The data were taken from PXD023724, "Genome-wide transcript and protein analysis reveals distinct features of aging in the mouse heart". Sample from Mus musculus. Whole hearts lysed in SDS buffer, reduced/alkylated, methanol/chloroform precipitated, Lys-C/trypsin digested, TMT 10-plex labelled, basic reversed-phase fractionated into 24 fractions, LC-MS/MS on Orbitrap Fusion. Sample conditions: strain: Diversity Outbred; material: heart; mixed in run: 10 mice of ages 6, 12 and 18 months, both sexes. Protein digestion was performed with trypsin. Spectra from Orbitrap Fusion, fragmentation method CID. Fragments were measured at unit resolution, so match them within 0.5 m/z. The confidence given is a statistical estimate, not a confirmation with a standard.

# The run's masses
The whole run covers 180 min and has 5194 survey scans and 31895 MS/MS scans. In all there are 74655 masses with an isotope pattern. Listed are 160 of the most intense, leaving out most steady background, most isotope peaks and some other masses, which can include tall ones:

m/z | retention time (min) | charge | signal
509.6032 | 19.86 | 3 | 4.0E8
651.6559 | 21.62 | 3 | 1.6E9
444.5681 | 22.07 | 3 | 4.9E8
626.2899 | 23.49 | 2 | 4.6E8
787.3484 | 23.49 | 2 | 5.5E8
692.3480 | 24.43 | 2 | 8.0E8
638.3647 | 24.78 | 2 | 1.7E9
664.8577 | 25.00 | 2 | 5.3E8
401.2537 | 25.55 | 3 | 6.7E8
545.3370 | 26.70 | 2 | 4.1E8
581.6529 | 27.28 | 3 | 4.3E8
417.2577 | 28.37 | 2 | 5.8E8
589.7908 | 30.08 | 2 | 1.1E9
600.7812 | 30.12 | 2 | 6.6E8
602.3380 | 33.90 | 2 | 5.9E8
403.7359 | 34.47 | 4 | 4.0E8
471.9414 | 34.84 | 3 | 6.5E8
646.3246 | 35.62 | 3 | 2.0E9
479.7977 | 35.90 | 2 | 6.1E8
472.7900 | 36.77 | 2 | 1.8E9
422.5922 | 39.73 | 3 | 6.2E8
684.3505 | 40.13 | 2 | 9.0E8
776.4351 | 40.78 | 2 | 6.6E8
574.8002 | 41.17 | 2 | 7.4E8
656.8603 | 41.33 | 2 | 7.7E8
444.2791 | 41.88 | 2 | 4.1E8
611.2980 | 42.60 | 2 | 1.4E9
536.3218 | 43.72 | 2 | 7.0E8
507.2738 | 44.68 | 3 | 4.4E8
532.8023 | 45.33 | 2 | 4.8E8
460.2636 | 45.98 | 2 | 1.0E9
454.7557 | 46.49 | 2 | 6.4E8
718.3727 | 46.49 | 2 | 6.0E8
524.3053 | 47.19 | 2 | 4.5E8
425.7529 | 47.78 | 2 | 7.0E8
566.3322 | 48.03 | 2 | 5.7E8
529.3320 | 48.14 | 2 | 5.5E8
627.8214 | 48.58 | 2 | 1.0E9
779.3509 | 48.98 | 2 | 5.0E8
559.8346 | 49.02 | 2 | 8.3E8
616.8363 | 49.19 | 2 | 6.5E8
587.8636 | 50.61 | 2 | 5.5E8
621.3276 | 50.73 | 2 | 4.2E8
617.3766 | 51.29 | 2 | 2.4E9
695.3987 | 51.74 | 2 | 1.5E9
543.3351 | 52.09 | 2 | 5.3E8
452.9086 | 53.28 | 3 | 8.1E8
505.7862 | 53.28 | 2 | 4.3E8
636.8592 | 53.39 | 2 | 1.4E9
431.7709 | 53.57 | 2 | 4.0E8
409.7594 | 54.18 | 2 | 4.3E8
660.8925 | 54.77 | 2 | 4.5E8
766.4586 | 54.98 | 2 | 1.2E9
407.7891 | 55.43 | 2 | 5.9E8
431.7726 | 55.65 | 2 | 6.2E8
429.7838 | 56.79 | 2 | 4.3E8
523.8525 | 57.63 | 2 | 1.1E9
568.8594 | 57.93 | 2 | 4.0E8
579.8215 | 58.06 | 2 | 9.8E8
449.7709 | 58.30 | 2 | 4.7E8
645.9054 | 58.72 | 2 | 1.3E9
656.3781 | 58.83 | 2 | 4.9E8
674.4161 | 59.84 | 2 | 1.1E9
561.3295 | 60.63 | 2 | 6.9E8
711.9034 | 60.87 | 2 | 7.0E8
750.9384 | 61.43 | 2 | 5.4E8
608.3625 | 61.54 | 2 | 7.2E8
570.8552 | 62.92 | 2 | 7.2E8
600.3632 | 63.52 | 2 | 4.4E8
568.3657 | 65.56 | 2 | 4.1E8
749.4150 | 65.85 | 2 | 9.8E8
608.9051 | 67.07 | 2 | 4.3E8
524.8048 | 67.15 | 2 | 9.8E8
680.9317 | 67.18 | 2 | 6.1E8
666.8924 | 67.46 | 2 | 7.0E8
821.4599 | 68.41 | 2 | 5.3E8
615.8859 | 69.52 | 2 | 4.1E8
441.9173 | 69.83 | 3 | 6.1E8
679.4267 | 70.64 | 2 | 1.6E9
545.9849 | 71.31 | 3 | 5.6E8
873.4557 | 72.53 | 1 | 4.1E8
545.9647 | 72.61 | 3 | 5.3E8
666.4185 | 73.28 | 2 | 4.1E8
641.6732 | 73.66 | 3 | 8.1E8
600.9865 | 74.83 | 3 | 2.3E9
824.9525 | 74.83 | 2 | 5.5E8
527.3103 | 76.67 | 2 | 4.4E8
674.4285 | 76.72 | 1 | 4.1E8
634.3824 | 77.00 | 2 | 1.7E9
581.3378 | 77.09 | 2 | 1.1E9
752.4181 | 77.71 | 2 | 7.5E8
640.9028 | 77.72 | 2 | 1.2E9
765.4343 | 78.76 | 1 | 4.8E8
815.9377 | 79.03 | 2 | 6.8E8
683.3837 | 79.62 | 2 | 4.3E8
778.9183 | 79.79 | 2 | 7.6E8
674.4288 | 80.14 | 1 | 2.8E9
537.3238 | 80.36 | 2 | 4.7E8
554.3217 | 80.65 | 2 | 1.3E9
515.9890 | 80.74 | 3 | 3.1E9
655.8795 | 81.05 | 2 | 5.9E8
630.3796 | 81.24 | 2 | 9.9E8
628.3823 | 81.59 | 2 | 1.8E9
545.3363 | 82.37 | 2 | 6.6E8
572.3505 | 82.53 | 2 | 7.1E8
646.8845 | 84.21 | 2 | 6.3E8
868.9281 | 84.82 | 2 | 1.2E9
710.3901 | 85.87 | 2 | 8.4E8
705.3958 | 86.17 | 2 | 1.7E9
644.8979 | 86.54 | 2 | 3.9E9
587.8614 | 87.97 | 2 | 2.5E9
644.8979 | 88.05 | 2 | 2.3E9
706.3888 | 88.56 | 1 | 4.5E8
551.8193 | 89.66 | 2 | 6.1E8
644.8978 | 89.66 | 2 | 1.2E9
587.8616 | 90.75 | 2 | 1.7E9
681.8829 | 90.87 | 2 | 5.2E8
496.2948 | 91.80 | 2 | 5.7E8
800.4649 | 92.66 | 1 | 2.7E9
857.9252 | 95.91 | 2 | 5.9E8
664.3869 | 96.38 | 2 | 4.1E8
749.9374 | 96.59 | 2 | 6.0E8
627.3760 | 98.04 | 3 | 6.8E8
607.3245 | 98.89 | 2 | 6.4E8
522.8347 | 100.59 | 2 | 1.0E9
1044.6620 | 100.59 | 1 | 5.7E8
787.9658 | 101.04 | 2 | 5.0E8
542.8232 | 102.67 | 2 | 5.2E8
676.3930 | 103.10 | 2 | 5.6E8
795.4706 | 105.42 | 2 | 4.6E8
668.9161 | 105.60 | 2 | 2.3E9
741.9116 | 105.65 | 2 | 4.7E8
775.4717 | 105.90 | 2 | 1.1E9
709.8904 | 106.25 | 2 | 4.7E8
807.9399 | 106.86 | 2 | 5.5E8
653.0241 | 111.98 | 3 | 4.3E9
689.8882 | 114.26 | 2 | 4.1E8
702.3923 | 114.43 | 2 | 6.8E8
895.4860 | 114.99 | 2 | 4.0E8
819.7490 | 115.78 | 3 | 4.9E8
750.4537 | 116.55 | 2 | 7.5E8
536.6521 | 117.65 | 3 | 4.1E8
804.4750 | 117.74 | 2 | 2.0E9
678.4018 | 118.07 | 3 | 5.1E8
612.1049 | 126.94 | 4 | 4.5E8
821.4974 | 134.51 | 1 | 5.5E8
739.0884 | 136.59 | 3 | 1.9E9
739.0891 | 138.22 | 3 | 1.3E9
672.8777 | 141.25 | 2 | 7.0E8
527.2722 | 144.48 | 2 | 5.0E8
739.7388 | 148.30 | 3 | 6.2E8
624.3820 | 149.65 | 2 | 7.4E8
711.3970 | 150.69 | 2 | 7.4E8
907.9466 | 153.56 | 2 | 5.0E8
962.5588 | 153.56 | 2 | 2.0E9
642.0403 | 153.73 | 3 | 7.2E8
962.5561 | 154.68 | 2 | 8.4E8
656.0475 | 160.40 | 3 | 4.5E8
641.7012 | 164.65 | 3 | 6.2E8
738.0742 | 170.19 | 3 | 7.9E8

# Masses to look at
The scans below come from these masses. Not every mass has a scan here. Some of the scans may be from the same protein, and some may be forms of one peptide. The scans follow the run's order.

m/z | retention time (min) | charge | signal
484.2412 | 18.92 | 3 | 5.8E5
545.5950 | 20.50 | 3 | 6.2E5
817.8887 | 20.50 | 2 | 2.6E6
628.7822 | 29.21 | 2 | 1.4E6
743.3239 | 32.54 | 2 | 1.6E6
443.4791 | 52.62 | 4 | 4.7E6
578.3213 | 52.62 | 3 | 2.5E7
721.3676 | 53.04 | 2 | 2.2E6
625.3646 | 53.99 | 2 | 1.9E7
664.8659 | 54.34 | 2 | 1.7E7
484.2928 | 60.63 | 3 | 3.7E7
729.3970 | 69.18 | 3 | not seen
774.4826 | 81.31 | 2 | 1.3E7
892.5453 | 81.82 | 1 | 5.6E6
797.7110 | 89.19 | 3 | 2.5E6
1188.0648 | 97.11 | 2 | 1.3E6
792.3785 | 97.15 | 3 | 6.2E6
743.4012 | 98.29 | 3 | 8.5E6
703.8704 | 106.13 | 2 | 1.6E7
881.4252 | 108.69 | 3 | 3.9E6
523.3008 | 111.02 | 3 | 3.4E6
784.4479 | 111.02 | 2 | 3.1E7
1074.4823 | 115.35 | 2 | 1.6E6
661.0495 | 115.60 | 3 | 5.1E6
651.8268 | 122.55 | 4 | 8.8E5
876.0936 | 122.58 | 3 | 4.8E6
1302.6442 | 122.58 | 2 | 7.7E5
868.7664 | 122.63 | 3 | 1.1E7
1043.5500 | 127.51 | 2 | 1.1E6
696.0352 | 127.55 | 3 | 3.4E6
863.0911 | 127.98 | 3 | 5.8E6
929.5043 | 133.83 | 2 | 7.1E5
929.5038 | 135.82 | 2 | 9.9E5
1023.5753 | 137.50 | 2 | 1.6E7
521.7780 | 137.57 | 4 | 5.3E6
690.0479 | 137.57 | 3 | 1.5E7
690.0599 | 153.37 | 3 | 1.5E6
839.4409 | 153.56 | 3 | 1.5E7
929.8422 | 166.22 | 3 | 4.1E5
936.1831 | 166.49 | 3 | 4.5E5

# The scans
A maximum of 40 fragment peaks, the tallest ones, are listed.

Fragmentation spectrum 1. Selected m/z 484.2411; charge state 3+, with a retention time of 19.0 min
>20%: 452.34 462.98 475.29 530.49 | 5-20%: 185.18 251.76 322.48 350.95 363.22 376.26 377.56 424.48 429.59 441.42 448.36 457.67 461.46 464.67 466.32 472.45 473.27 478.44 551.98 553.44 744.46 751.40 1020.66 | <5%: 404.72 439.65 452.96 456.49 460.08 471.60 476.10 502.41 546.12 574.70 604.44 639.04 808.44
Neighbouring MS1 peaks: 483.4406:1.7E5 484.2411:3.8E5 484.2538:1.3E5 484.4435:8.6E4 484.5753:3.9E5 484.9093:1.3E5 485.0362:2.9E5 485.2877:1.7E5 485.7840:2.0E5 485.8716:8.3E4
Candidate sequences:
  [+229.1629]-YHLGM[+15.9949]YHER [0.99]
Protein: 2-oxoglutarate dehydrogenase-like, mitochondrial (Ogdhl, B2RXT3)
Assigned peaks:
| m/z | ion |
|---|---|
| 322.48 | b3^2 |
| 350.95 | b4^2 |
| 376.26 | y5^2 |
| 404.72 | y6^2 |
| 424.48 | b5^2 |
| 441.42 | y3 |
| 452.34 | y7-18^2 |
| 461.46 | y7^2 |
| 478.44 | prec-18^3 |
| 502.41 | a2 |
| 530.49 | b2 |
| 574.70 | b7^2 |
| 604.44 | y4 |
| 639.04 | b8^2 |
| 751.40 | y5 |
| 808.44 | y6 |

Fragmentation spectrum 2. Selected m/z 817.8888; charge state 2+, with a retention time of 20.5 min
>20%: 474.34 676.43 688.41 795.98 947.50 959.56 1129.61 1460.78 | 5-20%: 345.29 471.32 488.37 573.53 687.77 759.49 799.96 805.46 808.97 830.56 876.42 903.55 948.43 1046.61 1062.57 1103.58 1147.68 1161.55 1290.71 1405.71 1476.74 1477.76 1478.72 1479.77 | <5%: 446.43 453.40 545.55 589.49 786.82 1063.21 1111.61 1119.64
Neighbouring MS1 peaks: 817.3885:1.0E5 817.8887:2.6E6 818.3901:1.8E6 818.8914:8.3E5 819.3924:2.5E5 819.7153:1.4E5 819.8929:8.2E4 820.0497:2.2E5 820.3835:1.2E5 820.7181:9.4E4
Candidate sequences:
  [+229.1629]-DEVDAAESTPTDR [0.99]
Protein: Band 4.1-like protein 3 (Epb41l3, Q9WV92)
Assigned peaks:
| m/z | ion |
|---|---|
| 345.29 | b1 |
| 446.43 | a2 |
| 471.32 | y4-17 |
| 474.34 | b2 |
| 488.37 | y4 |
| 545.55 | a3 |
| 573.53 | b3 |
| 589.49 | y5 |
| 676.43 | y6 |
| 688.41 | b4 |
| 759.49 | b5 |
| 805.46 | y7 |
| 808.97 | prec-18^2 |
| 830.56 | b6 |
| 876.42 | y8 |
| 947.50 | y9 |
| 948.43 | y9 M+1 |
| 959.56 | b7 |
| 1046.61 | b8 |
| 1062.57 | y10 |
| 1119.64 | a9 |
| 1129.61 | b9-18 |
| 1147.68 | b9 |
| 1161.55 | y11 |
| 1290.71 | y12 |
| 1460.78 | b12 |

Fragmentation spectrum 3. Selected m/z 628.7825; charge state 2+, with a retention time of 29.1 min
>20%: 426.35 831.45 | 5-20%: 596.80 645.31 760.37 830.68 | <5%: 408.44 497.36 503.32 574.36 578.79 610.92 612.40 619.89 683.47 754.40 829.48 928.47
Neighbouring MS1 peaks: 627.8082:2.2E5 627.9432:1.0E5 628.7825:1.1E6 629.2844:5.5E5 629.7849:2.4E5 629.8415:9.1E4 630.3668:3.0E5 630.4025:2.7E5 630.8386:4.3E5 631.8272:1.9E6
Candidate sequences:
  [+42.0106]-MEAEAADAPPGR [0.99]
Protein: WD repeat domain phosphoinositide-interacting protein 1 (Wipi1, Q8R3E3)
Assigned peaks:
| m/z | ion |
|---|---|
| 426.35 | y4 |
| 497.36 | y5 |
| 503.32 | b4 |
| 574.36 | b5 |
| 612.40 | y6 |
| 619.89 | prec-18^2 |
| 645.31 | b6 |
| 683.47 | y7 |
| 754.40 | y8 |
| 760.37 | b7 |
| 831.45 | b8 |
| 928.47 | b9 |

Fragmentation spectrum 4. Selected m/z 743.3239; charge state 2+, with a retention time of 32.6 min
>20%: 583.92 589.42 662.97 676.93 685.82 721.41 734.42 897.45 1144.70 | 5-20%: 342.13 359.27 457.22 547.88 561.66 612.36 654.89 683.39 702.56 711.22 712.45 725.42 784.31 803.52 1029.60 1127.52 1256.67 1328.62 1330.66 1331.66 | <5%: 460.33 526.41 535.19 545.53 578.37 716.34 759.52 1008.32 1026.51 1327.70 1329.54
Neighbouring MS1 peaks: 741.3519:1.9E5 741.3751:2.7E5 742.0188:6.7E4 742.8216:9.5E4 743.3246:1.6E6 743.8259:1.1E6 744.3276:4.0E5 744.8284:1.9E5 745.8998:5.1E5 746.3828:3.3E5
Candidate sequences:
  [+229.1629]-ETEITPEDGED with a sodium ion in place of a proton (+21.982 Da) (unlocalised) [0.90]
Protein: Band 4.1-like protein 3 (Epb41l3, Q9WV92)
Assigned peaks:
| m/z | ion |
|---|---|
| 342.13 | y3 |
| 359.27 | b1 |
| 457.22 | y4 |
| 460.33 | b2 |
| 589.42 | b3 |
| 683.39 | y6 |
| 702.56 | b4 |
| 734.42 | prec-18^2 |
| 784.31 | y7 |
| 803.52 | b5 |
| 897.45 | y8 |
| 1008.32 | y9-18 |
| 1026.51 | y9 |
| 1029.60 | b7 |
| 1127.52 | y10 |
| 1144.70 | b8 |
| 1330.66 | b10 |
| 1331.66 | b10 M+1 |

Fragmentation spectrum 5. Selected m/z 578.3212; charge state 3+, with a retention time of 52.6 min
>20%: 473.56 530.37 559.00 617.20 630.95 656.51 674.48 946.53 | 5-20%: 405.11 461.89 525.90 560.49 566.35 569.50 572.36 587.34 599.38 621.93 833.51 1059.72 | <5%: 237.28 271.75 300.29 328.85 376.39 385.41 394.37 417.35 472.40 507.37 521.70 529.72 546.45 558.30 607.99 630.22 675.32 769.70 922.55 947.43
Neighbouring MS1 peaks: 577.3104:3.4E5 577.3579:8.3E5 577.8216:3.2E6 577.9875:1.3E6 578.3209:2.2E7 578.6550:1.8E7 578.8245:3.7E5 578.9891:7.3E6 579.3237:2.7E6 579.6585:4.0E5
Candidate sequences:
  [+229.1629]-SDANTDLIGGSPK[+229.1629] [0.99]
Protein: Monocarboxylate transporter 1 (Slc16a1, P53986)
Assigned peaks:
| m/z | ion |
|---|---|
| 237.28 | y2^2 |
| 376.39 | y1 |
| 385.41 | y6-18^2 |
| 394.37 | y6^2 |
| 417.35 | b6^2 |
| 473.56 | y2 |
| 530.37 | b8^2 |
| 559.00 | b9^2 or y9^2 |
| 560.49 | y3 |
| 572.36 | prec-18^3 |
| 587.34 | b10^2 |
| 621.93 | b11-18^2 |
| 630.95 | b11^2 |
| 656.51 | y5-18 |
| 674.48 | y5 |
| 675.32 | y5 M+1 |
| 833.51 | b6 |
| 946.53 | b7 |
| 947.43 | b7 M+1 |
| 1059.72 | b8 |

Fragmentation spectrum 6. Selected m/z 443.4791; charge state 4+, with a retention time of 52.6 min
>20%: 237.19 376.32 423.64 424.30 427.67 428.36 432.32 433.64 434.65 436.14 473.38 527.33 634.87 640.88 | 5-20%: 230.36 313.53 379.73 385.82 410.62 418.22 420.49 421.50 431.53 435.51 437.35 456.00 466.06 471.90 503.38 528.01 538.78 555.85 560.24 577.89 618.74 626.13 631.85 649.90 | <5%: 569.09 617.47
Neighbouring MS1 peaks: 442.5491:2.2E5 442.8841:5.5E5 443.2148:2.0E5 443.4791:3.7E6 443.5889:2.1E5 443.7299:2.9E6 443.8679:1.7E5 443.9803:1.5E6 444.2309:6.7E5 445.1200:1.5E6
Relative to scan 5, this peptide measures about 37.95 Da heavier. Shared peaks include that scan's y1, y2 and y2^2. Shifted by that mass, divided by the ion's charge: that scan's b6^2 to 436.14, b11^2 to 649.90.
Candidate sequences:
  [+229.1629]-SDANTDLIGGSPK[+229.1629] and a calcium ion in place of two protons (+37.947 Da), position not fixed by the fragments [0.90]
Protein: Monocarboxylate transporter 1 (Slc16a1, P53986)
Assigned peaks:
| m/z | ion |
|---|---|
| 237.19 | y2^2 |
| 376.32 | y1 |
| 432.32 | b2 |
| 436.14 | b6^2 |
| 473.38 | y2 |
| 503.38 | b3 |
| 527.33 | y8^2 |
| 577.89 | y9^2 or b9^2 |
| 634.87 | y10^2 |
| 640.88 | b11-18^2 |
| 649.90 | b11^2 |

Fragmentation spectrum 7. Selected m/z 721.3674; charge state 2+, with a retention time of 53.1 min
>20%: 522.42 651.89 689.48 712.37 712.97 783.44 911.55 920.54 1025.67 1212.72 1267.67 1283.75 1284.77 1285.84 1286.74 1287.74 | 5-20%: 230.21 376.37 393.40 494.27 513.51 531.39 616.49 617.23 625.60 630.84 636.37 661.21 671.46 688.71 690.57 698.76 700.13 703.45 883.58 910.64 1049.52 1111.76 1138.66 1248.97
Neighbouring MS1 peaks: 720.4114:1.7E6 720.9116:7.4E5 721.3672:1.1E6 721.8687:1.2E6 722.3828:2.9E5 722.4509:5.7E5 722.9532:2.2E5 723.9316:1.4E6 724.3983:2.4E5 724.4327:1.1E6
Candidate sequences:
  [+229.1629]-YENFQNLER [0.99]
Protein: Macrophage galactose N-acetyl-galactosamine specific lectin 2 (Mgl2, A9XX86)
Assigned peaks:
| m/z | ion |
|---|---|
| 393.40 | b1 |
| 494.27 | a2 |
| 522.42 | b2 |
| 531.39 | y4 |
| 636.37 | b3 |
| 712.37 | prec-18^2 |
| 783.44 | b4 |
| 911.55 | b5 |
| 920.54 | y7 |
| 1025.67 | b6 |
| 1049.52 | y8 |
| 1138.66 | b7 |
| 1267.67 | b8 |

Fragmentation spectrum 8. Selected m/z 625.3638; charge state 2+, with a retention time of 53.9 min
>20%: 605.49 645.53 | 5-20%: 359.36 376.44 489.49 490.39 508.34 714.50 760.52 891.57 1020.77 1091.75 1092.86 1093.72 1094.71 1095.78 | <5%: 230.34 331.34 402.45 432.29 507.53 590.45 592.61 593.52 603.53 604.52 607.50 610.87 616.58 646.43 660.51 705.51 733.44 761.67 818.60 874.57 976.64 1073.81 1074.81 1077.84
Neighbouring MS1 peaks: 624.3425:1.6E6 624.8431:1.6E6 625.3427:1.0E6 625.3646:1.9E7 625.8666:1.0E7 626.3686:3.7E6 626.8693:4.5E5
Candidate sequences:
  [+229.1629]-EMN[+0.9840]GVLK[+229.1629] [0.75]
  [+229.1629]-MEDGVLK[+229.1629] [0.20]
Another sequence also explains some of the peaks.
Protein: Malonyl-CoA decarboxylase, mitochondrial (Mlycd, Q99J39), if the peptide is right
Assigned peaks (first sequence):
| m/z | ion |
|---|---|
| 331.34 | a1 |
| 359.36 | b1 |
| 376.44 | y1 |
| 489.49 | y2 |
| 490.39 | b2 |
| 605.49 | b3 |
| 616.58 | prec-18^2 |
| 645.53 | y4 |
| 646.43 | y4 M+1 |
| 760.52 | y5 |
| 761.67 | y5 M+1 |
| 891.57 | y6 |

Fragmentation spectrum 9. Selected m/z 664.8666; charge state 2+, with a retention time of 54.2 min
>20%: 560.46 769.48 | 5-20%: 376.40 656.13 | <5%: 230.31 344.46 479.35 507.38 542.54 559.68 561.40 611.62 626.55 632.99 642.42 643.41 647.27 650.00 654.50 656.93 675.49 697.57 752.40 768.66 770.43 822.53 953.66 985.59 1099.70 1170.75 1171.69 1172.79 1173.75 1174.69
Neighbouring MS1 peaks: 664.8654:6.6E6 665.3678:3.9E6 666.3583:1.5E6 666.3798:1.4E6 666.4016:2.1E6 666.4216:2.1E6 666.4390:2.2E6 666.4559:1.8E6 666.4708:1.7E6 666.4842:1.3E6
Candidate sequences:
  [+229.1629]-NYFDPSK[+229.1629] [0.99]
Protein: NADH dehydrogenase [ubiquinone] 1 beta subcomplex subunit 11, mitochondrial (Ndufb11, O09111)
Assigned peaks:
| m/z | ion |
|---|---|
| 344.46 | b1 |
| 376.40 | y1 |
| 479.35 | a2 |
| 507.38 | b2 |
| 560.46 | y3 |
| 561.40 | y3 M+1 |
| 654.50 | b3 |
| 656.13 | prec-18^2 |
| 752.40 | b4-17 |
| 769.48 | b4 |
| 770.43 | b4 M+1 |
| 822.53 | y5 |
| 985.59 | y6 |

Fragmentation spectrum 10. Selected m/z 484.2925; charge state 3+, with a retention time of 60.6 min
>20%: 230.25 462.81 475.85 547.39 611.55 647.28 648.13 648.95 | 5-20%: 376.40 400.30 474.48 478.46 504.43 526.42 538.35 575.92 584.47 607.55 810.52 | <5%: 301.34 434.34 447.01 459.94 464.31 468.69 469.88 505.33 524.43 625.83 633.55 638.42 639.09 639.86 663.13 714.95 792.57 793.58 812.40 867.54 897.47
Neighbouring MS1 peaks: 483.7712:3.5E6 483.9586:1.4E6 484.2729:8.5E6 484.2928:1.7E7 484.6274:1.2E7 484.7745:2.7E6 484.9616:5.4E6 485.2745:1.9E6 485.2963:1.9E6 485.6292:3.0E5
Candidate sequences:
  [+229.1629]-AVIAPSGVEK[+229.1629] and a sodium ion in place of a proton (+21.982 Da), position not fixed by the fragments [0.40]
  something else [0.60]
Protein: NADH dehydrogenase [ubiquinone] 1 beta subcomplex subunit 11, mitochondrial (Ndufb11, O09111), if the peptide is right
Assigned peaks:
| m/z | ion |
|---|---|
| 301.34 | b1 |
| 376.40 | y1 |
| 400.30 | b2 |
| 434.34 | y6^2 |
| 462.81 | b8^2 |
| 478.46 | prec-18^3 |
| 526.42 | y8^2 |
| 538.35 | b9^2 |
| 575.92 | y9^2 |
| 584.47 | b4 |
| 867.54 | y6 |

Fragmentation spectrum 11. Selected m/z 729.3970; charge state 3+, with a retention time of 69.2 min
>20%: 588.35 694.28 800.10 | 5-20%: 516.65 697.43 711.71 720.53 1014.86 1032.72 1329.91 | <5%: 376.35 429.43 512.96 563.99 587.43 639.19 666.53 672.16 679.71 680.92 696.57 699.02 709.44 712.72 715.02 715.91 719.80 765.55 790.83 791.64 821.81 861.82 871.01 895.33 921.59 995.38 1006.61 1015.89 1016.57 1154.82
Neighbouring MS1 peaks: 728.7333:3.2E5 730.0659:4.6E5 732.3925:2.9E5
Candidate sequences:
  [+229.1629]-ENDLRPSLPPSYAATVAR [0.80]
  something else [0.20]
Protein: WD repeat domain phosphoinositide-interacting protein 1 (Wipi1, Q8R3E3), if the peptide is right
Assigned peaks:
| m/z | ion |
|---|---|
| 588.35 | y6 or b3 |
| 709.44 | b11-18^2 |
| 800.10 | y15^2 or b12^2 |
| 871.01 | b14^2 |
| 921.59 | b15^2 |
| 1032.72 | y10 |
| 1329.91 | y13 |

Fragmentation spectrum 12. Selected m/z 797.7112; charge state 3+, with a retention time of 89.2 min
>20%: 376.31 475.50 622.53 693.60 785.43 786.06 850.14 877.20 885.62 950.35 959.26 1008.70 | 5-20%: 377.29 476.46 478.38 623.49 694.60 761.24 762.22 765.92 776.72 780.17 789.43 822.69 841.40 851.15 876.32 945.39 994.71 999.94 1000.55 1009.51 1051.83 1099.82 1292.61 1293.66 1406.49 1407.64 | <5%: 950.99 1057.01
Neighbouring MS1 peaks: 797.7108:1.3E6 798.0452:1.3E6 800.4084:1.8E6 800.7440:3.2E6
Candidate sequences:
  LM[+15.9949]AGQEDSNGC[+57.0215]INYEAFVK[+229.1629] [0.90]
Protein: Myosin light chain 3 (Myl3, P09542)
Assigned peaks:
| m/z | ion |
|---|---|
| 376.31 | y1 |
| 377.29 | y1 M+1 |
| 475.50 | y2 |
| 476.46 | y2 M+1 |
| 622.53 | y3 |
| 623.49 | y3 M+1 |
| 693.60 | y4 |
| 694.60 | y4 M+1 |
| 761.24 | b7 |
| 776.72 | b14-18^2 |
| 785.43 | b14^2 |
| 822.69 | y5 |
| 850.14 | b15^2 |
| 885.62 | b16^2 |
| 945.39 | b9-17 |
| 959.26 | b17^2 |
| 1008.70 | b18^2 |
| 1057.01 | y17-18^2 |
| 1099.82 | y7 |
| 1292.61 | b12 |
| 1293.66 | b12 M+1 |
| 1406.49 | b13 |
| 1407.64 | b13 M+1 |

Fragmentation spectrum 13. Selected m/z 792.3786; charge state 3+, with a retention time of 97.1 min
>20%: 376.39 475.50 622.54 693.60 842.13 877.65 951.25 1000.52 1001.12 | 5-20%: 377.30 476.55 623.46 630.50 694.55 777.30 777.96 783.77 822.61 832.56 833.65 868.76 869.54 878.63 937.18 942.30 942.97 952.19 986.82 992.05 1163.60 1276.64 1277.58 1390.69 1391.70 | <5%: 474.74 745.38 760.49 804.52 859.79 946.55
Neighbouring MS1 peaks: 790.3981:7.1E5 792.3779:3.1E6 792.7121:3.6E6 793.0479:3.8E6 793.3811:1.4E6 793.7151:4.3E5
Relative to scan 12, this peptide measures about 16.00 Da lighter. Recurring here: that scan's y1, y2, y3, y4 and y5. Shifted by that mass, divided by the ion's charge: that scan's b7 to 745.38, b12 to 1276.64, b13 to 1390.69, b14^2 to 777.30, b15^2 to 842.13.
Candidate sequences:
  LMAGQEDSNGC[+57.0215]INYEAFVK[+229.1629] [0.99]
Protein: Myosin light chain 3 (Myl3, P09542)
Assigned peaks:
| m/z | ion |
|---|---|
| 376.39 | y1 |
| 377.30 | y1 M+1 |
| 475.50 | y2 |
| 476.55 | y2 M+1 |
| 622.54 | y3 |
| 623.46 | y3 M+1 |
| 693.60 | y4 |
| 694.55 | y4 M+1 |
| 745.38 | b7 |
| 777.30 | b14^2 |
| 822.61 | y5 |
| 832.56 | b8 |
| 842.13 | b15^2 |
| 868.76 | b16-18^2 |
| 877.65 | b16^2 |
| 942.30 | b17-18^2 |
| 946.55 | b9 |
| 951.25 | b17^2 |
| 1000.52 | b18^2 |
| 1163.60 | b11 |
| 1276.64 | b12 |
| 1277.58 | b12 M+1 |
| 1390.69 | b13 |
| 1391.70 | b13 M+1 |

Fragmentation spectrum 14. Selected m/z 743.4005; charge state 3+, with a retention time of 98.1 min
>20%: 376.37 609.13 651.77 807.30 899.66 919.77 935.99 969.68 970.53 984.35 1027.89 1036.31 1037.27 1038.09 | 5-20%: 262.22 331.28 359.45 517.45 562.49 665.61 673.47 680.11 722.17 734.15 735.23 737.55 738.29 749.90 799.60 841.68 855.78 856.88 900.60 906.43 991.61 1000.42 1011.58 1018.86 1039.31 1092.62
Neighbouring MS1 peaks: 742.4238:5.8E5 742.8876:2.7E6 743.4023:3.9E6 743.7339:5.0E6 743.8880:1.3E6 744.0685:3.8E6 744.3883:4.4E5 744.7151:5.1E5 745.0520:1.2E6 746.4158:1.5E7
Candidate sequences:
  [+229.1629]-EASVGPAQPQLPAVLQESR + a sodium ion in place of a proton (+21.982 Da) (site open) [0.40]
  something else [0.60]
Protein: 2-oxoglutarate dehydrogenase-like, mitochondrial (Ogdhl, B2RXT3), if the peptide is right
Assigned peaks:
| m/z | ion |
|---|---|
| 262.22 | y2 |
| 331.28 | a1 |
| 359.45 | b1 |
| 673.47 | b5 |
| 737.55 | prec-18^3 |
| 738.29 | b13^2 |
| 807.30 | y15^2 or y7-17 |
| 841.68 | b7 |
| 856.88 | y16^2 |
| 899.66 | b16-18^2 or y17^2 |
| 935.99 | y18^2 |
| 969.68 | b8 |
| 984.35 | b17^2 |
| 1027.89 | b18^2 |

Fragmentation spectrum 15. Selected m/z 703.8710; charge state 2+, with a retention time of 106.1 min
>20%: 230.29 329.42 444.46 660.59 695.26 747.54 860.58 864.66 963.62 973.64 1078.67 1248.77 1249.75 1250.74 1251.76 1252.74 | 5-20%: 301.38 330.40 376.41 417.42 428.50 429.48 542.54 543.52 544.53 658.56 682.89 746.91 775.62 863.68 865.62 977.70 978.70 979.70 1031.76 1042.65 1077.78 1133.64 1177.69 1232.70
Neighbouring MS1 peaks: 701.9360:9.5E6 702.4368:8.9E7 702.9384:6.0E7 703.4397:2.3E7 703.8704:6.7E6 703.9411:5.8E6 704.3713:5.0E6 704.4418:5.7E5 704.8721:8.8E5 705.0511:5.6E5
Candidate sequences:
  [+229.1629]-VDGMDILC[+57.0215]VR [0.99]
Protein: Pyruvate dehydrogenase E1 component subunit alpha, somatic form, mitochondrial (Pdha1, P35486)
Assigned peaks:
| m/z | ion |
|---|---|
| 301.38 | a1 |
| 329.42 | b1 |
| 417.42 | y3-17 |
| 444.46 | b2 |
| 660.59 | y5 |
| 695.26 | prec-18^2 |
| 747.54 | b5 |
| 775.62 | y6 |
| 860.58 | b6 |
| 963.62 | y8 |
| 973.64 | b7 |
| 1078.67 | y9 |
| 1133.64 | b8 |
| 1232.70 | b9 |

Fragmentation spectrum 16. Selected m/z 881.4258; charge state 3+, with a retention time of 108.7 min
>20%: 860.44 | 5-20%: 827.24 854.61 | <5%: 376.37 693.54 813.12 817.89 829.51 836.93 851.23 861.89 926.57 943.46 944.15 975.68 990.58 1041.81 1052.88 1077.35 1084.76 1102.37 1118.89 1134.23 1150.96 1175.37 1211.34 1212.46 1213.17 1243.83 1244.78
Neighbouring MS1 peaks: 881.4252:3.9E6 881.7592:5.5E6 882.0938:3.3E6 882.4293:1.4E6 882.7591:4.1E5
Candidate sequences: no peptide assigned

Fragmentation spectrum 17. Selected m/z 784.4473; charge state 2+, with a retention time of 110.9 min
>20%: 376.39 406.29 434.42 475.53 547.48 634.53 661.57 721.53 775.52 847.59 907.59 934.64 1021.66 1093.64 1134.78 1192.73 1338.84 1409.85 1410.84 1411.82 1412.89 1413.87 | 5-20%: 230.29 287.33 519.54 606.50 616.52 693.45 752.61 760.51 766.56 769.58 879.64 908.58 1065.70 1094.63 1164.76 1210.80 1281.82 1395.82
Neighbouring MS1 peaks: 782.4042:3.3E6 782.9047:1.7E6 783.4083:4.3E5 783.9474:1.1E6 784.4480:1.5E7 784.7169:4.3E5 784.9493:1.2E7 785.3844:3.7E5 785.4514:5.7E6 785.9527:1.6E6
Candidate sequences:
  [+229.1629]-GFLSSGEWVK[+229.1629] [0.99]
Protein: Malonyl-CoA decarboxylase, mitochondrial (Mlycd, Q99J39)
Assigned peaks:
| m/z | ion |
|---|---|
| 287.33 | b1 |
| 376.39 | y1 |
| 406.29 | a2 |
| 434.42 | b2 |
| 475.53 | y2 |
| 519.54 | a3 |
| 547.48 | b3 |
| 606.50 | a4 |
| 616.52 | b4-18 |
| 634.53 | b4 |
| 661.57 | y3 |
| 693.45 | a5 |
| 721.53 | b5 |
| 760.51 | b6-18 |
| 775.52 | prec-18^2 |
| 847.59 | y5 |
| 879.64 | a7 |
| 907.59 | b7 |
| 908.58 | b7 M+1 |
| 934.64 | y6 |
| 1021.66 | y7 |
| 1065.70 | a8 |
| 1093.64 | b8 |
| 1094.63 | b8 M+1 |
| 1134.78 | y8 |
| 1164.76 | a9 |
| 1192.73 | b9 |
| 1281.82 | y9 |

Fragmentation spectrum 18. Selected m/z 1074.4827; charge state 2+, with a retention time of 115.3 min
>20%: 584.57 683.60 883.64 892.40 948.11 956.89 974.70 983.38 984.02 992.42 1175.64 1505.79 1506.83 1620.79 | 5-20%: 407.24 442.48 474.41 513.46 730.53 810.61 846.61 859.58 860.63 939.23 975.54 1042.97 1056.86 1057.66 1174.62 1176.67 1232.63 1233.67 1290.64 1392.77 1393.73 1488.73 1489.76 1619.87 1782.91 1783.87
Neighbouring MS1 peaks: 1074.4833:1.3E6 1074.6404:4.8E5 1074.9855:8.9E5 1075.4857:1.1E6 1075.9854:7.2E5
Candidate sequences:
  [+229.1629]-LMAGQEDSNGC[+57.0215]INYEAF [0.99]
Protein: Myosin light chain 3 (Myl3, P09542)
Assigned peaks:
| m/z | ion |
|---|---|
| 474.41 | b2 |
| 584.57 | b4-18 |
| 730.53 | b5 |
| 859.58 | b6 |
| 974.70 | b7 |
| 975.54 | b7 M+1 |
| 1174.62 | y10 |
| 1175.64 | b9 |
| 1176.67 | b9 M+1 |
| 1232.63 | b10 |
| 1392.77 | b11 |
| 1488.73 | b12-17 |
| 1505.79 | b12 |
| 1619.87 | b13 |
| 1782.91 | b14 |

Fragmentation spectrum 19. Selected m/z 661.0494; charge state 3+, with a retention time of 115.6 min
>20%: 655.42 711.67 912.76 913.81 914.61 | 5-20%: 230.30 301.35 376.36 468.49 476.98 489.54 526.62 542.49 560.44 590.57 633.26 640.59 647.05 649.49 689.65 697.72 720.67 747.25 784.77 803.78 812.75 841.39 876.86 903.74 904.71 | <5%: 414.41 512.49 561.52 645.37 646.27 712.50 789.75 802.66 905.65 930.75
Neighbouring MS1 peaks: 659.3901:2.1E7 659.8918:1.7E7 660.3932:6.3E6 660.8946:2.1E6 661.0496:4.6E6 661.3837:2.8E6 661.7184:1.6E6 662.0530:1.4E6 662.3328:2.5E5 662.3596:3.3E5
Candidate sequences:
  [+229.1629]-AIQLSGTEQLEALK[+229.1629] with a sodium ion in place of a proton (+21.982 Da); the site is not settled [0.90]
Protein: COP9 signalosome complex subunit 4 (Cops4, O88544)
Assigned peaks:
| m/z | ion |
|---|---|
| 301.35 | b1 |
| 376.36 | y1 |
| 414.41 | b2 |
| 489.54 | y2 |
| 526.62 | b8^2 |
| 560.44 | y3 |
| 561.52 | y3 M+1 |
| 590.57 | b9^2 |
| 647.05 | b10^2 |
| 689.65 | y4 |
| 711.67 | b11^2 |
| 720.67 | y11^2 |
| 747.25 | b12^2 |
| 784.77 | y12^2 |
| 802.66 | y5 |
| 803.78 | b13^2 |
| 841.39 | y13^2 |
| 930.75 | y6 |

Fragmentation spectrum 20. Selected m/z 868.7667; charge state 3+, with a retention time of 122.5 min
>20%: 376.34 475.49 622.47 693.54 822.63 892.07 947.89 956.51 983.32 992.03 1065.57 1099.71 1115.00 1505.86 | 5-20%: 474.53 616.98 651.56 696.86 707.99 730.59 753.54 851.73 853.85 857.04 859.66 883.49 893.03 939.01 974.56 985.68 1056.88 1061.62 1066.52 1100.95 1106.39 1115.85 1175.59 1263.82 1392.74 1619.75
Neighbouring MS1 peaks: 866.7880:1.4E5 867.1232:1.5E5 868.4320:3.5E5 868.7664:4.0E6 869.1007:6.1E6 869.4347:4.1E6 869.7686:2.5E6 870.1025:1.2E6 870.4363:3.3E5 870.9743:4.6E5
Compared with scan 13, the neutral mass is about 229.16 Da heavier. Shared peaks include scan 13's y1, y2, y3, y4 and y5. Shifted by that mass: scan 13's b7 to 974.56, b8 to 1061.62, b9 to 1175.59, b11 to 1392.74, b12 to 1505.86.
Candidate sequences:
  [+229.1629]-LMAGQEDSNGC[+57.0215]INYEAFVK[+229.1629] [0.99]
Protein: Myosin light chain 3 (Myl3, P09542)
Assigned peaks:
| m/z | ion |
|---|---|
| 376.34 | y1 |
| 474.53 | b2 |
| 475.49 | y2 |
| 616.98 | b10^2 |
| 622.47 | y3 |
| 693.54 | y4 |
| 696.86 | b11^2 |
| 730.59 | b5 |
| 753.54 | b12^2 |
| 822.63 | y5 |
| 859.66 | b6 |
| 892.07 | b14^2 |
| 956.51 | b15^2 |
| 974.56 | b7 |
| 983.32 | b16-18^2 |
| 985.68 | y6 |
| 992.03 | b16^2 |
| 1061.62 | b8 |
| 1065.57 | b17^2 |
| 1099.71 | y7 |
| 1106.39 | b18-18^2 |
| 1115.00 | b18^2 |
| 1175.59 | b9 |
| 1392.74 | b11 |
| 1505.86 | b12 |
| 1619.75 | b13 |

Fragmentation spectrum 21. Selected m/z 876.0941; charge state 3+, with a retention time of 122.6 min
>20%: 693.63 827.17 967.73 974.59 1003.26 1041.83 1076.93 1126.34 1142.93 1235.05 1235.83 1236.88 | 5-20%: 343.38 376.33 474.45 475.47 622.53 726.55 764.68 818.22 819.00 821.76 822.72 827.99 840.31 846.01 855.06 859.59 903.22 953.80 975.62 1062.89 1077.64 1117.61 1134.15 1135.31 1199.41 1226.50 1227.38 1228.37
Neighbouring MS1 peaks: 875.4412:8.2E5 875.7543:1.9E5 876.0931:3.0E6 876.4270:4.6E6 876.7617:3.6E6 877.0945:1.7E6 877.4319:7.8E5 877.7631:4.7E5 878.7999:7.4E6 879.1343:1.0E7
Candidate sequences: no reliable match

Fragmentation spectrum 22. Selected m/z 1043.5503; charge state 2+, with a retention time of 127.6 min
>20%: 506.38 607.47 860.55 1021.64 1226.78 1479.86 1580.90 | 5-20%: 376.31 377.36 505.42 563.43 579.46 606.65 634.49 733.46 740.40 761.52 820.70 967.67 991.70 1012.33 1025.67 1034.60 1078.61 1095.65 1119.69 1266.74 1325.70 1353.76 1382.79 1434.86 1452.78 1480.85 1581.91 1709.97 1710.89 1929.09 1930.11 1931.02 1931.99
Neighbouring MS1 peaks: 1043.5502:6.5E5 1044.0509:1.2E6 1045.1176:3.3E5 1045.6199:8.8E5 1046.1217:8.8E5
Candidate sequences:
  [+229.1629]-FETPGVMQFSVEEK[+229.1629] [0.99]
Protein: 2-oxoglutarate dehydrogenase-like, mitochondrial (Ogdhl, B2RXT3)
Assigned peaks:
| m/z | ion |
|---|---|
| 376.31 | y1 |
| 377.36 | b1 |
| 505.42 | y2 |
| 506.38 | b2 |
| 579.46 | a3 |
| 607.47 | b3 |
| 634.49 | y3 |
| 733.46 | y4 |
| 740.40 | y11^2 |
| 761.52 | b5 |
| 820.70 | y5 |
| 860.55 | b6 |
| 967.67 | y6 |
| 991.70 | b7 |
| 1034.60 | prec-18^2 |
| 1078.61 | y7-17 |
| 1095.65 | y7 |
| 1119.69 | b8 |
| 1226.78 | y8 |
| 1266.74 | b9 |
| 1325.70 | y9 |
| 1353.76 | b10 |
| 1382.79 | y10 |
| 1434.86 | b11-18 |
| 1452.78 | b11 |
| 1479.86 | y11 |
| 1480.85 | y11 M+1 |
| 1580.90 | y12 |
| 1581.91 | b12 |
| 1709.97 | y13 |
| 1710.89 | b13 |

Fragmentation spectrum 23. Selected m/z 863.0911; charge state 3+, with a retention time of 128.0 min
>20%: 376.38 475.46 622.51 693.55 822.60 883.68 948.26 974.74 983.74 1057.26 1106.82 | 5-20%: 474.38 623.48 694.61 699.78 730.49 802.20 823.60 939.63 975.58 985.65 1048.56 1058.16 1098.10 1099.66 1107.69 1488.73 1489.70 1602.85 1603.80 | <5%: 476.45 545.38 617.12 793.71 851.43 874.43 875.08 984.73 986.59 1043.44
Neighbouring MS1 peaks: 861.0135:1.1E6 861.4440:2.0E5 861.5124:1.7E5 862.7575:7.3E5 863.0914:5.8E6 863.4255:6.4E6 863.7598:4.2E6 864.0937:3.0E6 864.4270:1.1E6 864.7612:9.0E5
Compared with scan 20, the neutral mass is about 17.03 Da lighter. Shared peaks include that scan's b5, y1, y2, y3, y4, y5, y6 and y7. Shifted by that mass, divided by the ion's charge: scan 20's b12 to 1488.73, b13 to 1602.85, b14^2 to 883.68, b15^2 to 948.26, b16^2 to 983.74.
Candidate sequences:
  [+229.1629]-LMAGQEDSN[-17.0265]GC[+57.0215]INYEAFVK[+229.1629] [0.65]
  [+229.1629]-LMAGQEDSNGC[+57.0215]IN[-17.0265]YEAFVK[+229.1629] [0.05]
  something else [0.30]
Localization is not certain.
Protein: Myosin light chain 3 (Myl3, P09542), if the peptide is right
Assigned peaks (first sequence):
| m/z | ion |
|---|---|
| 376.38 | y1 |
| 474.38 | b2 |
| 475.46 | y2 |
| 476.45 | y2 M+1 |
| 545.38 | b3 |
| 622.51 | y3 |
| 623.48 | y3 M+1 |
| 693.55 | y4 |
| 694.61 | y4 M+1 |
| 730.49 | b5 |
| 802.20 | b13^2 |
| 822.60 | y5 |
| 823.60 | y5 M+1 |
| 874.43 | b14-18^2 |
| 883.68 | b14^2 |
| 948.26 | b15^2 |
| 974.74 | b16-18^2 or b7 |
| 983.74 | b16^2 |
| 985.65 | y6 |
| 986.59 | y6 M+1 |
| 1057.26 | b17^2 |
| 1099.66 | y7 |
| 1106.82 | b18^2 |
| 1488.73 | b12 |
| 1489.70 | b12 M+1 |
| 1602.85 | b13 |
| 1603.80 | b13 M+1 |

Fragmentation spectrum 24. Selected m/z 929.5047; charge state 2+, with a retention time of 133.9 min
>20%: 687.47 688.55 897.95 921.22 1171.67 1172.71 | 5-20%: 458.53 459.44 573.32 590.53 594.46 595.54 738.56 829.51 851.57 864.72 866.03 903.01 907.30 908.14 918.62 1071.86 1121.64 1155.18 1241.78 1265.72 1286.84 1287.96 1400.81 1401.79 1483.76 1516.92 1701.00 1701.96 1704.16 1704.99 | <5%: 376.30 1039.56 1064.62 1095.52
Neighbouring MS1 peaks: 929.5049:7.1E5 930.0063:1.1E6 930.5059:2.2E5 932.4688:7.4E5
Candidate sequences:
  [+229.1629]-LDNN[+0.9840]TELSFFAK[+229.1629] [0.30]
  something else [0.70]
Protein: Isocitrate dehydrogenase [NADP] cytoplasmic (Idh1, O88844), if the peptide is right
Assigned peaks:
| m/z | ion |
|---|---|
| 376.30 | y1 |
| 458.53 | b2 |
| 594.46 | y3 |
| 687.47 | b4 |
| 688.55 | b4 M+1 |
| 1171.67 | y8 |
| 1286.84 | y9 |
| 1400.81 | y10 |

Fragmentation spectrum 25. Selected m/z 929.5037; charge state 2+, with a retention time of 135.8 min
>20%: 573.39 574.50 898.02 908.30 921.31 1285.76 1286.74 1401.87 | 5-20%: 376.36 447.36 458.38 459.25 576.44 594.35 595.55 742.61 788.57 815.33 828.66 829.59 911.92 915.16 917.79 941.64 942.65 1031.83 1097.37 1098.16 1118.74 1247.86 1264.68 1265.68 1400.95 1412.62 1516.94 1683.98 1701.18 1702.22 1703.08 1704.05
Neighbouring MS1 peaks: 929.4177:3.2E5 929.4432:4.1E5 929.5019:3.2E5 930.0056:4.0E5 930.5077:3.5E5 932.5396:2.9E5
Candidate sequences:
  [+229.1629]-LDN[+0.9840]NTELSFFAK[+229.1629] [0.98]
Protein: Isocitrate dehydrogenase [NADP] cytoplasmic (Idh1, O88844)
Assigned peaks:
| m/z | ion |
|---|---|
| 376.36 | y1 |
| 447.36 | y2 |
| 458.38 | b2 |
| 459.25 | b2 M+1 |
| 573.39 | b3 |
| 574.50 | b3 M+1 |
| 576.44 | y3-18 |
| 594.35 | y3 |
| 788.57 | b5 |
| 828.66 | y5 |
| 941.64 | y6 |
| 1264.68 | b9 |
| 1285.76 | y9 |
| 1400.95 | y10 |

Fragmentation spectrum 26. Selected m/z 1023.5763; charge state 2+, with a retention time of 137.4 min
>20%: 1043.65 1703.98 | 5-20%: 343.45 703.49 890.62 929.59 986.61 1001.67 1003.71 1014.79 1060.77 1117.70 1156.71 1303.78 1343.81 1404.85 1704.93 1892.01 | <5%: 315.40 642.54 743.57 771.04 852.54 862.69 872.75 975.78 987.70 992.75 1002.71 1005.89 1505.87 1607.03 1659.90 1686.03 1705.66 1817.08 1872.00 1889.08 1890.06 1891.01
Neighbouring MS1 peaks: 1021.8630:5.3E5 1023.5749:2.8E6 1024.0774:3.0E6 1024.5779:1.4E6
Candidate sequences:
  [+229.1629]-LPTTTFIGGPENTLSLR [0.99]
Protein: 2-oxoglutarate dehydrogenase-like, mitochondrial (Ogdhl, B2RXT3)
Assigned peaks:
| m/z | ion |
|---|---|
| 315.40 | a1 |
| 343.45 | b1 |
| 642.54 | b4 |
| 703.49 | y6 |
| 743.57 | b5 |
| 852.54 | y16^2 |
| 862.69 | a6 |
| 872.75 | b6-18 |
| 890.62 | b6 |
| 929.59 | y8 |
| 975.78 | a7 |
| 986.61 | y9 |
| 987.70 | y9 M+1 |
| 1003.71 | b7 |
| 1014.79 | prec-18^2 |
| 1043.65 | y10 |
| 1060.77 | b8 |
| 1117.70 | b9 |
| 1156.71 | y11 |
| 1303.78 | y12 |
| 1343.81 | b11 |
| 1404.85 | y13 |
| 1505.87 | y14 |
| 1607.03 | y15 |
| 1686.03 | y16-18 |
| 1703.98 | y16 |
| 1704.93 | y16 M+1 |
| 1872.00 | b16 |

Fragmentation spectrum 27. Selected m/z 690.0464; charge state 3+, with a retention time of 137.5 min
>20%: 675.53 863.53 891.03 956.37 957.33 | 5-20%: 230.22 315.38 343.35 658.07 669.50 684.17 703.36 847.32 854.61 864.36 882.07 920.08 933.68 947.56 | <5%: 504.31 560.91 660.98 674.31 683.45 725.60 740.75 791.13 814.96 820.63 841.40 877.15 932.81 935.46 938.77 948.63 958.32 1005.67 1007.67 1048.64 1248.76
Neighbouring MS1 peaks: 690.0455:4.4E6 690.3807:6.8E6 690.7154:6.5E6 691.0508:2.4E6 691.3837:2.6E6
Candidate sequences:
  [+229.1629]-LPTTTFIGGPENTLSLR, carrying a sodium ion in place of a proton (+21.982 Da) at an undetermined site [0.40]
  something else [0.60]
Protein: 2-oxoglutarate dehydrogenase-like, mitochondrial (Ogdhl, B2RXT3), if the peptide is right
Assigned peaks:
| m/z | ion |
|---|---|
| 315.38 | a1 |
| 343.35 | b1 |
| 683.45 | b11^2 |
| 703.36 | y6 |
| 725.60 | b5-18 |
| 740.75 | b12^2 |
| 791.13 | b13^2 |
| 814.96 | y15^2 |
| 847.32 | b14^2 |
| 863.53 | y16^2 |
| 882.07 | b15-18^2 |
| 891.03 | b15^2 |
| 938.77 | b16-18^2 |
| 947.56 | b16^2 |
| 1048.64 | y10-17 |

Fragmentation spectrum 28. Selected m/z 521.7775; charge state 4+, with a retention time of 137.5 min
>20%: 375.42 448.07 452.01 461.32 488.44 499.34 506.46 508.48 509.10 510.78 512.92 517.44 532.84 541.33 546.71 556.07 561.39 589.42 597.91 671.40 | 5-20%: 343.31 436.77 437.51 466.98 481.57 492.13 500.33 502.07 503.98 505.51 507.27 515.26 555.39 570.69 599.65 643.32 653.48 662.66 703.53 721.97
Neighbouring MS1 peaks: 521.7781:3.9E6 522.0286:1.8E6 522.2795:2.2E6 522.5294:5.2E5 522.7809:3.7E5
Candidate sequences:
  [+229.1629]-LPTTTFIGGPENTLSLR and a calcium ion in place of two protons (+37.947 Da), position not fixed by the fragments [0.90]
Protein: 2-oxoglutarate dehydrogenase-like, mitochondrial (Ogdhl, B2RXT3)
Assigned peaks:
| m/z | ion |
|---|---|
| 343.31 | b1 |
| 375.42 | y3 |
| 488.44 | y4 |
| 512.92 | y9^2 |
| 517.44 | prec-18^4 |
| 541.33 | b3 or y10^2 |
| 589.42 | y5 |
| 597.91 | y11^2 |
| 671.40 | y12^2 |
| 703.53 | y6 |
| 721.97 | y13^2 |

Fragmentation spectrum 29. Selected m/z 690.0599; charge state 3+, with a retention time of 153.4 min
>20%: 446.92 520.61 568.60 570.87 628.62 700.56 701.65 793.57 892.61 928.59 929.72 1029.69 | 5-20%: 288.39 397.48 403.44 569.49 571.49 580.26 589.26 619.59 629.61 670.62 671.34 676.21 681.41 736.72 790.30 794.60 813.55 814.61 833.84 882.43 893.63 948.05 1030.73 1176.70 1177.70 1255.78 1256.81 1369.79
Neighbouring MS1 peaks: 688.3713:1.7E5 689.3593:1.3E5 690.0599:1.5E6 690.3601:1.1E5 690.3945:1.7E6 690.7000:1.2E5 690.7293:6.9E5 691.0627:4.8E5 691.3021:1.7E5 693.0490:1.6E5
Candidate sequences:
  [+229.1629]-VAPAPAGVFTDIPISN[+0.9840]IR [0.80]
  something else [0.20]
Protein: Dihydrolipoyllysine-residue acetyltransferase component of pyruvate dehydrogenase complex, mitochondrial (Dlat, Q8BMF4), if the peptide is right
Assigned peaks:
| m/z | ion |
|---|---|
| 288.39 | y2 |
| 397.48 | b7^2 |
| 403.44 | y3 |
| 446.92 | b8^2 |
| 520.61 | b9^2 |
| 570.87 | b10^2 |
| 589.26 | y10^2 |
| 619.59 | b11-18^2 |
| 628.62 | b11^2 |
| 676.21 | b12-18^2 |
| 700.56 | y6 |
| 701.65 | y6 M+1 |
| 736.72 | b6 |
| 790.30 | b14^2 |
| 793.57 | b7 |
| 794.60 | b7 M+1 |
| 813.55 | y7 |
| 814.61 | y7 M+1 |
| 833.84 | b15^2 |
| 892.61 | b8 |
| 893.63 | b8 M+1 |
| 928.59 | y8 |
| 929.72 | y8 M+1 |
| 1029.69 | y9 |
| 1030.73 | y9 M+1 |
| 1176.70 | y10 |
| 1255.78 | b11 |

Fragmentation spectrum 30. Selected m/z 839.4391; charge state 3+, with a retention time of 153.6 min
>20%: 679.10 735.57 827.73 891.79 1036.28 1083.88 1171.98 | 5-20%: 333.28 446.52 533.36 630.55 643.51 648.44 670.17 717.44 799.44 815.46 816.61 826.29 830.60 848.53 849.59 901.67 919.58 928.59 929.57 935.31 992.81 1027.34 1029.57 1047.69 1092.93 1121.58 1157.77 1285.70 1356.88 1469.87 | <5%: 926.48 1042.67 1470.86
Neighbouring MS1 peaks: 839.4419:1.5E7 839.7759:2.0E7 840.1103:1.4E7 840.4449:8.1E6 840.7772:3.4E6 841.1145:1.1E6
Candidate sequences:
  [+229.1629]-VEEEVINDQALQALSDSLGTR [0.99]
Protein: Calpastatin (Cast, P51125)
Assigned peaks:
| m/z | ion |
|---|---|
| 333.28 | y3 |
| 446.52 | y4 |
| 533.36 | y5 |
| 630.55 | y6-18 |
| 643.51 | b9^2 |
| 648.44 | y6 |
| 670.17 | b10-18^2 |
| 679.10 | b10^2 |
| 717.44 | y7-18 |
| 735.57 | b11^2 or y7 |
| 799.44 | b12^2 |
| 815.46 | b5 |
| 816.61 | b5 M+1 |
| 826.29 | b13-18^2 |
| 830.60 | y8-18 |
| 848.53 | y8 |
| 849.59 | y8 M+1 |
| 891.79 | b14^2 |
| 919.58 | y9 |
| 928.59 | b6 |
| 929.57 | b6 M+1 |
| 935.31 | b15^2 |
| 992.81 | b16^2 |
| 1027.34 | b17-18^2 |
| 1036.28 | b17^2 |
| 1042.67 | b7 |
| 1047.69 | y10 |
| 1083.88 | b18-18^2 |
| 1092.93 | b18^2 |
| 1157.77 | b8 |
| 1171.98 | b20^2 |
| 1285.70 | b9 |
| 1356.88 | b10 |
| 1469.87 | b11 |
| 1470.86 | b11 M+1 |

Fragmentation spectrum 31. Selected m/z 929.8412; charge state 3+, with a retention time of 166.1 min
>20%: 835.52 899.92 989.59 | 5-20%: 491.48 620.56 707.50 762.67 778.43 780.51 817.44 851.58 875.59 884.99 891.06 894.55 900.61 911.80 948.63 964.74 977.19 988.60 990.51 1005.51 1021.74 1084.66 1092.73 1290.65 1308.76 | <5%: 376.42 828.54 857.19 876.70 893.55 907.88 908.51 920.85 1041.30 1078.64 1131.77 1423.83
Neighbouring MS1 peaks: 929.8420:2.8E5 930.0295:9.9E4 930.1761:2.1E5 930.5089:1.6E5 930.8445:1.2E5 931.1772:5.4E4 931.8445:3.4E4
Candidate sequences:
  [+229.1629]-NFSAIINPPQAC[+57.0215]ILAIGASEDK[+229.1629] [0.99]
Protein: Dihydrolipoyllysine-residue acetyltransferase component of pyruvate dehydrogenase complex, mitochondrial (Dlat, Q8BMF4)
Assigned peaks:
| m/z | ion |
|---|---|
| 376.42 | y1 |
| 491.48 | y2 or b2 |
| 620.56 | y3 |
| 707.50 | y4 |
| 762.67 | b5 |
| 778.43 | y5 |
| 817.44 | y6-18 |
| 828.54 | b13^2 |
| 835.52 | y6 |
| 851.58 | y14^2 |
| 875.59 | b6 |
| 876.70 | b6 M+1 |
| 884.99 | b14^2 |
| 891.06 | y15-18^2 |
| 899.92 | y15^2 |
| 911.80 | b15-18^2 |
| 920.85 | b15^2 |
| 948.63 | y7 |
| 977.19 | b16^2 |
| 989.59 | b7 |
| 990.51 | b7 M+1 |
| 1005.51 | b17^2 |
| 1041.30 | b18^2 |
| 1084.66 | b19^2 |

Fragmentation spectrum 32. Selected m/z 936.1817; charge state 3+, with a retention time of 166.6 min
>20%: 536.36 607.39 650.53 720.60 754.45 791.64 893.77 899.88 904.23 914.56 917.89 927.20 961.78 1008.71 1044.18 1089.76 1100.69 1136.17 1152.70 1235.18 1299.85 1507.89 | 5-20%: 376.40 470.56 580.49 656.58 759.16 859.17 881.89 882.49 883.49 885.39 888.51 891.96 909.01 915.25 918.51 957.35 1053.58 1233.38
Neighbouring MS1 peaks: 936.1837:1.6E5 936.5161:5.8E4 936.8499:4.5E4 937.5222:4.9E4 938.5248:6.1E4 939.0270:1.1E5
Candidate sequences:
  [+229.1629]-NFYGGN[+0.9840]GIVGAQVPLGAGIALAC[+57.0215]K[+229.1629] [0.80]
  [+229.1629]-N[+0.9840]FYGGNGIVGAQVPLGAGIALAC[+57.0215]K[+229.1629] [0.15]
Localization is not certain.
Protein: Pyruvate dehydrogenase E1 component subunit alpha, somatic form, mitochondrial (Pdha1, P35486)
Assigned peaks (first sequence):
| m/z | ion |
|---|---|
| 376.40 | y1 |
| 536.36 | y2 |
| 607.39 | y3 |
| 650.53 | y11^2 |
| 720.60 | y4 |
| 754.45 | b13^2 |
| 791.64 | y5 |
| 914.56 | b17-18^2 |
| 961.78 | y7 |
| 1008.71 | b19^2 |
| 1044.18 | b20^2 |
| 1053.58 | b8 |
| 1089.76 | y9 |
| 1100.69 | b21^2 |
| 1136.17 | b22^2 |
| 1152.70 | b9 |
| 1299.85 | y11 |
| 1507.89 | b13 |

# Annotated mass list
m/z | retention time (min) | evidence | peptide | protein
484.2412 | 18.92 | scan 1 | [+229.1629]-YHLGM[+15.9949]YHER | Ogdhl
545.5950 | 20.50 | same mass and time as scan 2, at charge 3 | [+229.1629]-DEVDAAESTPTDR | Epb41l3
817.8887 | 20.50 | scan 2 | [+229.1629]-DEVDAAESTPTDR | Epb41l3
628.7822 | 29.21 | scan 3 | [+42.0106]-MEAEAADAPPGR | Wipi1
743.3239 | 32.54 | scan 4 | [+229.1629]-ETEITPEDGED + a sodium ion in place of a proton (+21.982 Da) (site open) | Epb41l3
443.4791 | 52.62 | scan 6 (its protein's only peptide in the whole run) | [+229.1629]-SDANTDLIGGSPK[+229.1629], carrying a calcium ion in place of two protons (+37.947 Da) at an undetermined site | Slc16a1 (rests on one peptide)
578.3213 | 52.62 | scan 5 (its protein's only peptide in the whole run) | [+229.1629]-SDANTDLIGGSPK[+229.1629] | Slc16a1 (rests on one peptide)
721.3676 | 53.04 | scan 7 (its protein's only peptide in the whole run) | [+229.1629]-YENFQNLER | Mgl2 (rests on one peptide)
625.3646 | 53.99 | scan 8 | [+229.1629]-EMN[+0.9840]GVLK[+229.1629] (uncertain) | Mlycd, if the peptide is right
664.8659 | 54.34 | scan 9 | [+229.1629]-NYFDPSK[+229.1629] | Ndufb11
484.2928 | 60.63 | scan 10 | [+229.1629]-AVIAPSGVEK[+229.1629] + a sodium ion in place of a proton (+21.982 Da) (site open) (only a guess) | Ndufb11, if the peptide is right
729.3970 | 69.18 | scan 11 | [+229.1629]-ENDLRPSLPPSYAATVAR (uncertain) | Wipi1, if the peptide is right
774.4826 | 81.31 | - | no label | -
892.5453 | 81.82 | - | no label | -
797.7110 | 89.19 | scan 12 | LM[+15.9949]AGQEDSNGC[+57.0215]INYEAFVK[+229.1629] | Myl3
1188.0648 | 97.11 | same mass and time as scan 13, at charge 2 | LMAGQEDSNGC[+57.0215]INYEAFVK[+229.1629] | Myl3
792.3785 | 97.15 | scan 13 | LMAGQEDSNGC[+57.0215]INYEAFVK[+229.1629] | Myl3
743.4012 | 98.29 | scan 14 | [+229.1629]-EASVGPAQPQLPAVLQESR plus a sodium ion in place of a proton (+21.982 Da), site not determined (only a guess) | Ogdhl, if the peptide is right
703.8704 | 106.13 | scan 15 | [+229.1629]-VDGMDILC[+57.0215]VR | Pdha1
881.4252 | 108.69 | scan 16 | no label | -
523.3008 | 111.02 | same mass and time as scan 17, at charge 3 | [+229.1629]-GFLSSGEWVK[+229.1629] | Mlycd
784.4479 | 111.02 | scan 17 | [+229.1629]-GFLSSGEWVK[+229.1629] | Mlycd
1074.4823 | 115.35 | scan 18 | [+229.1629]-LMAGQEDSNGC[+57.0215]INYEAF | Myl3
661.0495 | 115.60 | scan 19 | [+229.1629]-AIQLSGTEQLEALK[+229.1629] and a sodium ion in place of a proton (+21.982 Da), position not fixed by the fragments | Cops4
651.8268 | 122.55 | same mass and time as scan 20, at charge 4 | [+229.1629]-LMAGQEDSNGC[+57.0215]INYEAFVK[+229.1629] | Myl3
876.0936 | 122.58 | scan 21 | no label | -
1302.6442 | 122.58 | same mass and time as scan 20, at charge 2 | [+229.1629]-LMAGQEDSNGC[+57.0215]INYEAFVK[+229.1629] | Myl3
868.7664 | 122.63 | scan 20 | [+229.1629]-LMAGQEDSNGC[+57.0215]INYEAFVK[+229.1629] | Myl3
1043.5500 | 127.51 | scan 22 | [+229.1629]-FETPGVMQFSVEEK[+229.1629] | Ogdhl
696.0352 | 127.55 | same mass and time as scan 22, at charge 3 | [+229.1629]-FETPGVMQFSVEEK[+229.1629] | Ogdhl
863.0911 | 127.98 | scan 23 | [+229.1629]-LMAGQEDSN[-17.0265]GC[+57.0215]INYEAFVK[+229.1629] (uncertain) | Myl3, if the peptide is right
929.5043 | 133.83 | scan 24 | [+229.1629]-LDNN[+0.9840]TELSFFAK[+229.1629] (only a guess) | Idh1, if the peptide is right
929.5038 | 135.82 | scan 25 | [+229.1629]-LDN[+0.9840]NTELSFFAK[+229.1629] | Idh1
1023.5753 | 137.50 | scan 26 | [+229.1629]-LPTTTFIGGPENTLSLR | Ogdhl
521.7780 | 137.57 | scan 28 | [+229.1629]-LPTTTFIGGPENTLSLR with a calcium ion in place of two protons (+37.947 Da) (unlocalised) | Ogdhl
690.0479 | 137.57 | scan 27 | [+229.1629]-LPTTTFIGGPENTLSLR, carrying a sodium ion in place of a proton (+21.982 Da) at an undetermined site (only a guess) | Ogdhl, if the peptide is right
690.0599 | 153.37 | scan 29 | [+229.1629]-VAPAPAGVFTDIPISN[+0.9840]IR (uncertain) | Dlat, if the peptide is right
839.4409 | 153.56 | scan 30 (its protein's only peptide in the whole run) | [+229.1629]-VEEEVINDQALQALSDSLGTR | Cast (rests on one peptide)
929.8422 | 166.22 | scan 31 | [+229.1629]-NFSAIINPPQAC[+57.0215]ILAIGASEDK[+229.1629] | Dlat
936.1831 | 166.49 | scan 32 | [+229.1629]-NFYGGN[+0.9840]GIVGAQVPLGAGIALAC[+57.0215]K[+229.1629] (site uncertain) | Pdha1

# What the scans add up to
- Scans 1, 22, 26 and 28: 3 peptides of 2-oxoglutarate dehydrogenase-like, mitochondrial (Ogdhl, B2RXT3). These scans cover residues 175-191, 225-238 and 336-344 of its 1010 residues. Scans 14 and 27 may belong here too.
- Scans 2 and 4: 2 peptides of Band 4.1-like protein 3 (Epb41l3, Q9WV92). These scans cover residues 717-729 and 919-929 of its 929 residues.
- Scans 12, 13, 18 and 20: 2 peptides of Myosin light chain 3 (Myl3, P09542). These scans cover residues 181-199 of its 204 residues. Scan 23 may belong here too.
- Scans 15 and 32: 2 peptides of Pyruvate dehydrogenase E1 component subunit alpha, somatic form, mitochondrial (Pdha1, P35486). These scans cover residues 159-182 and 254-263 of its 390 residues.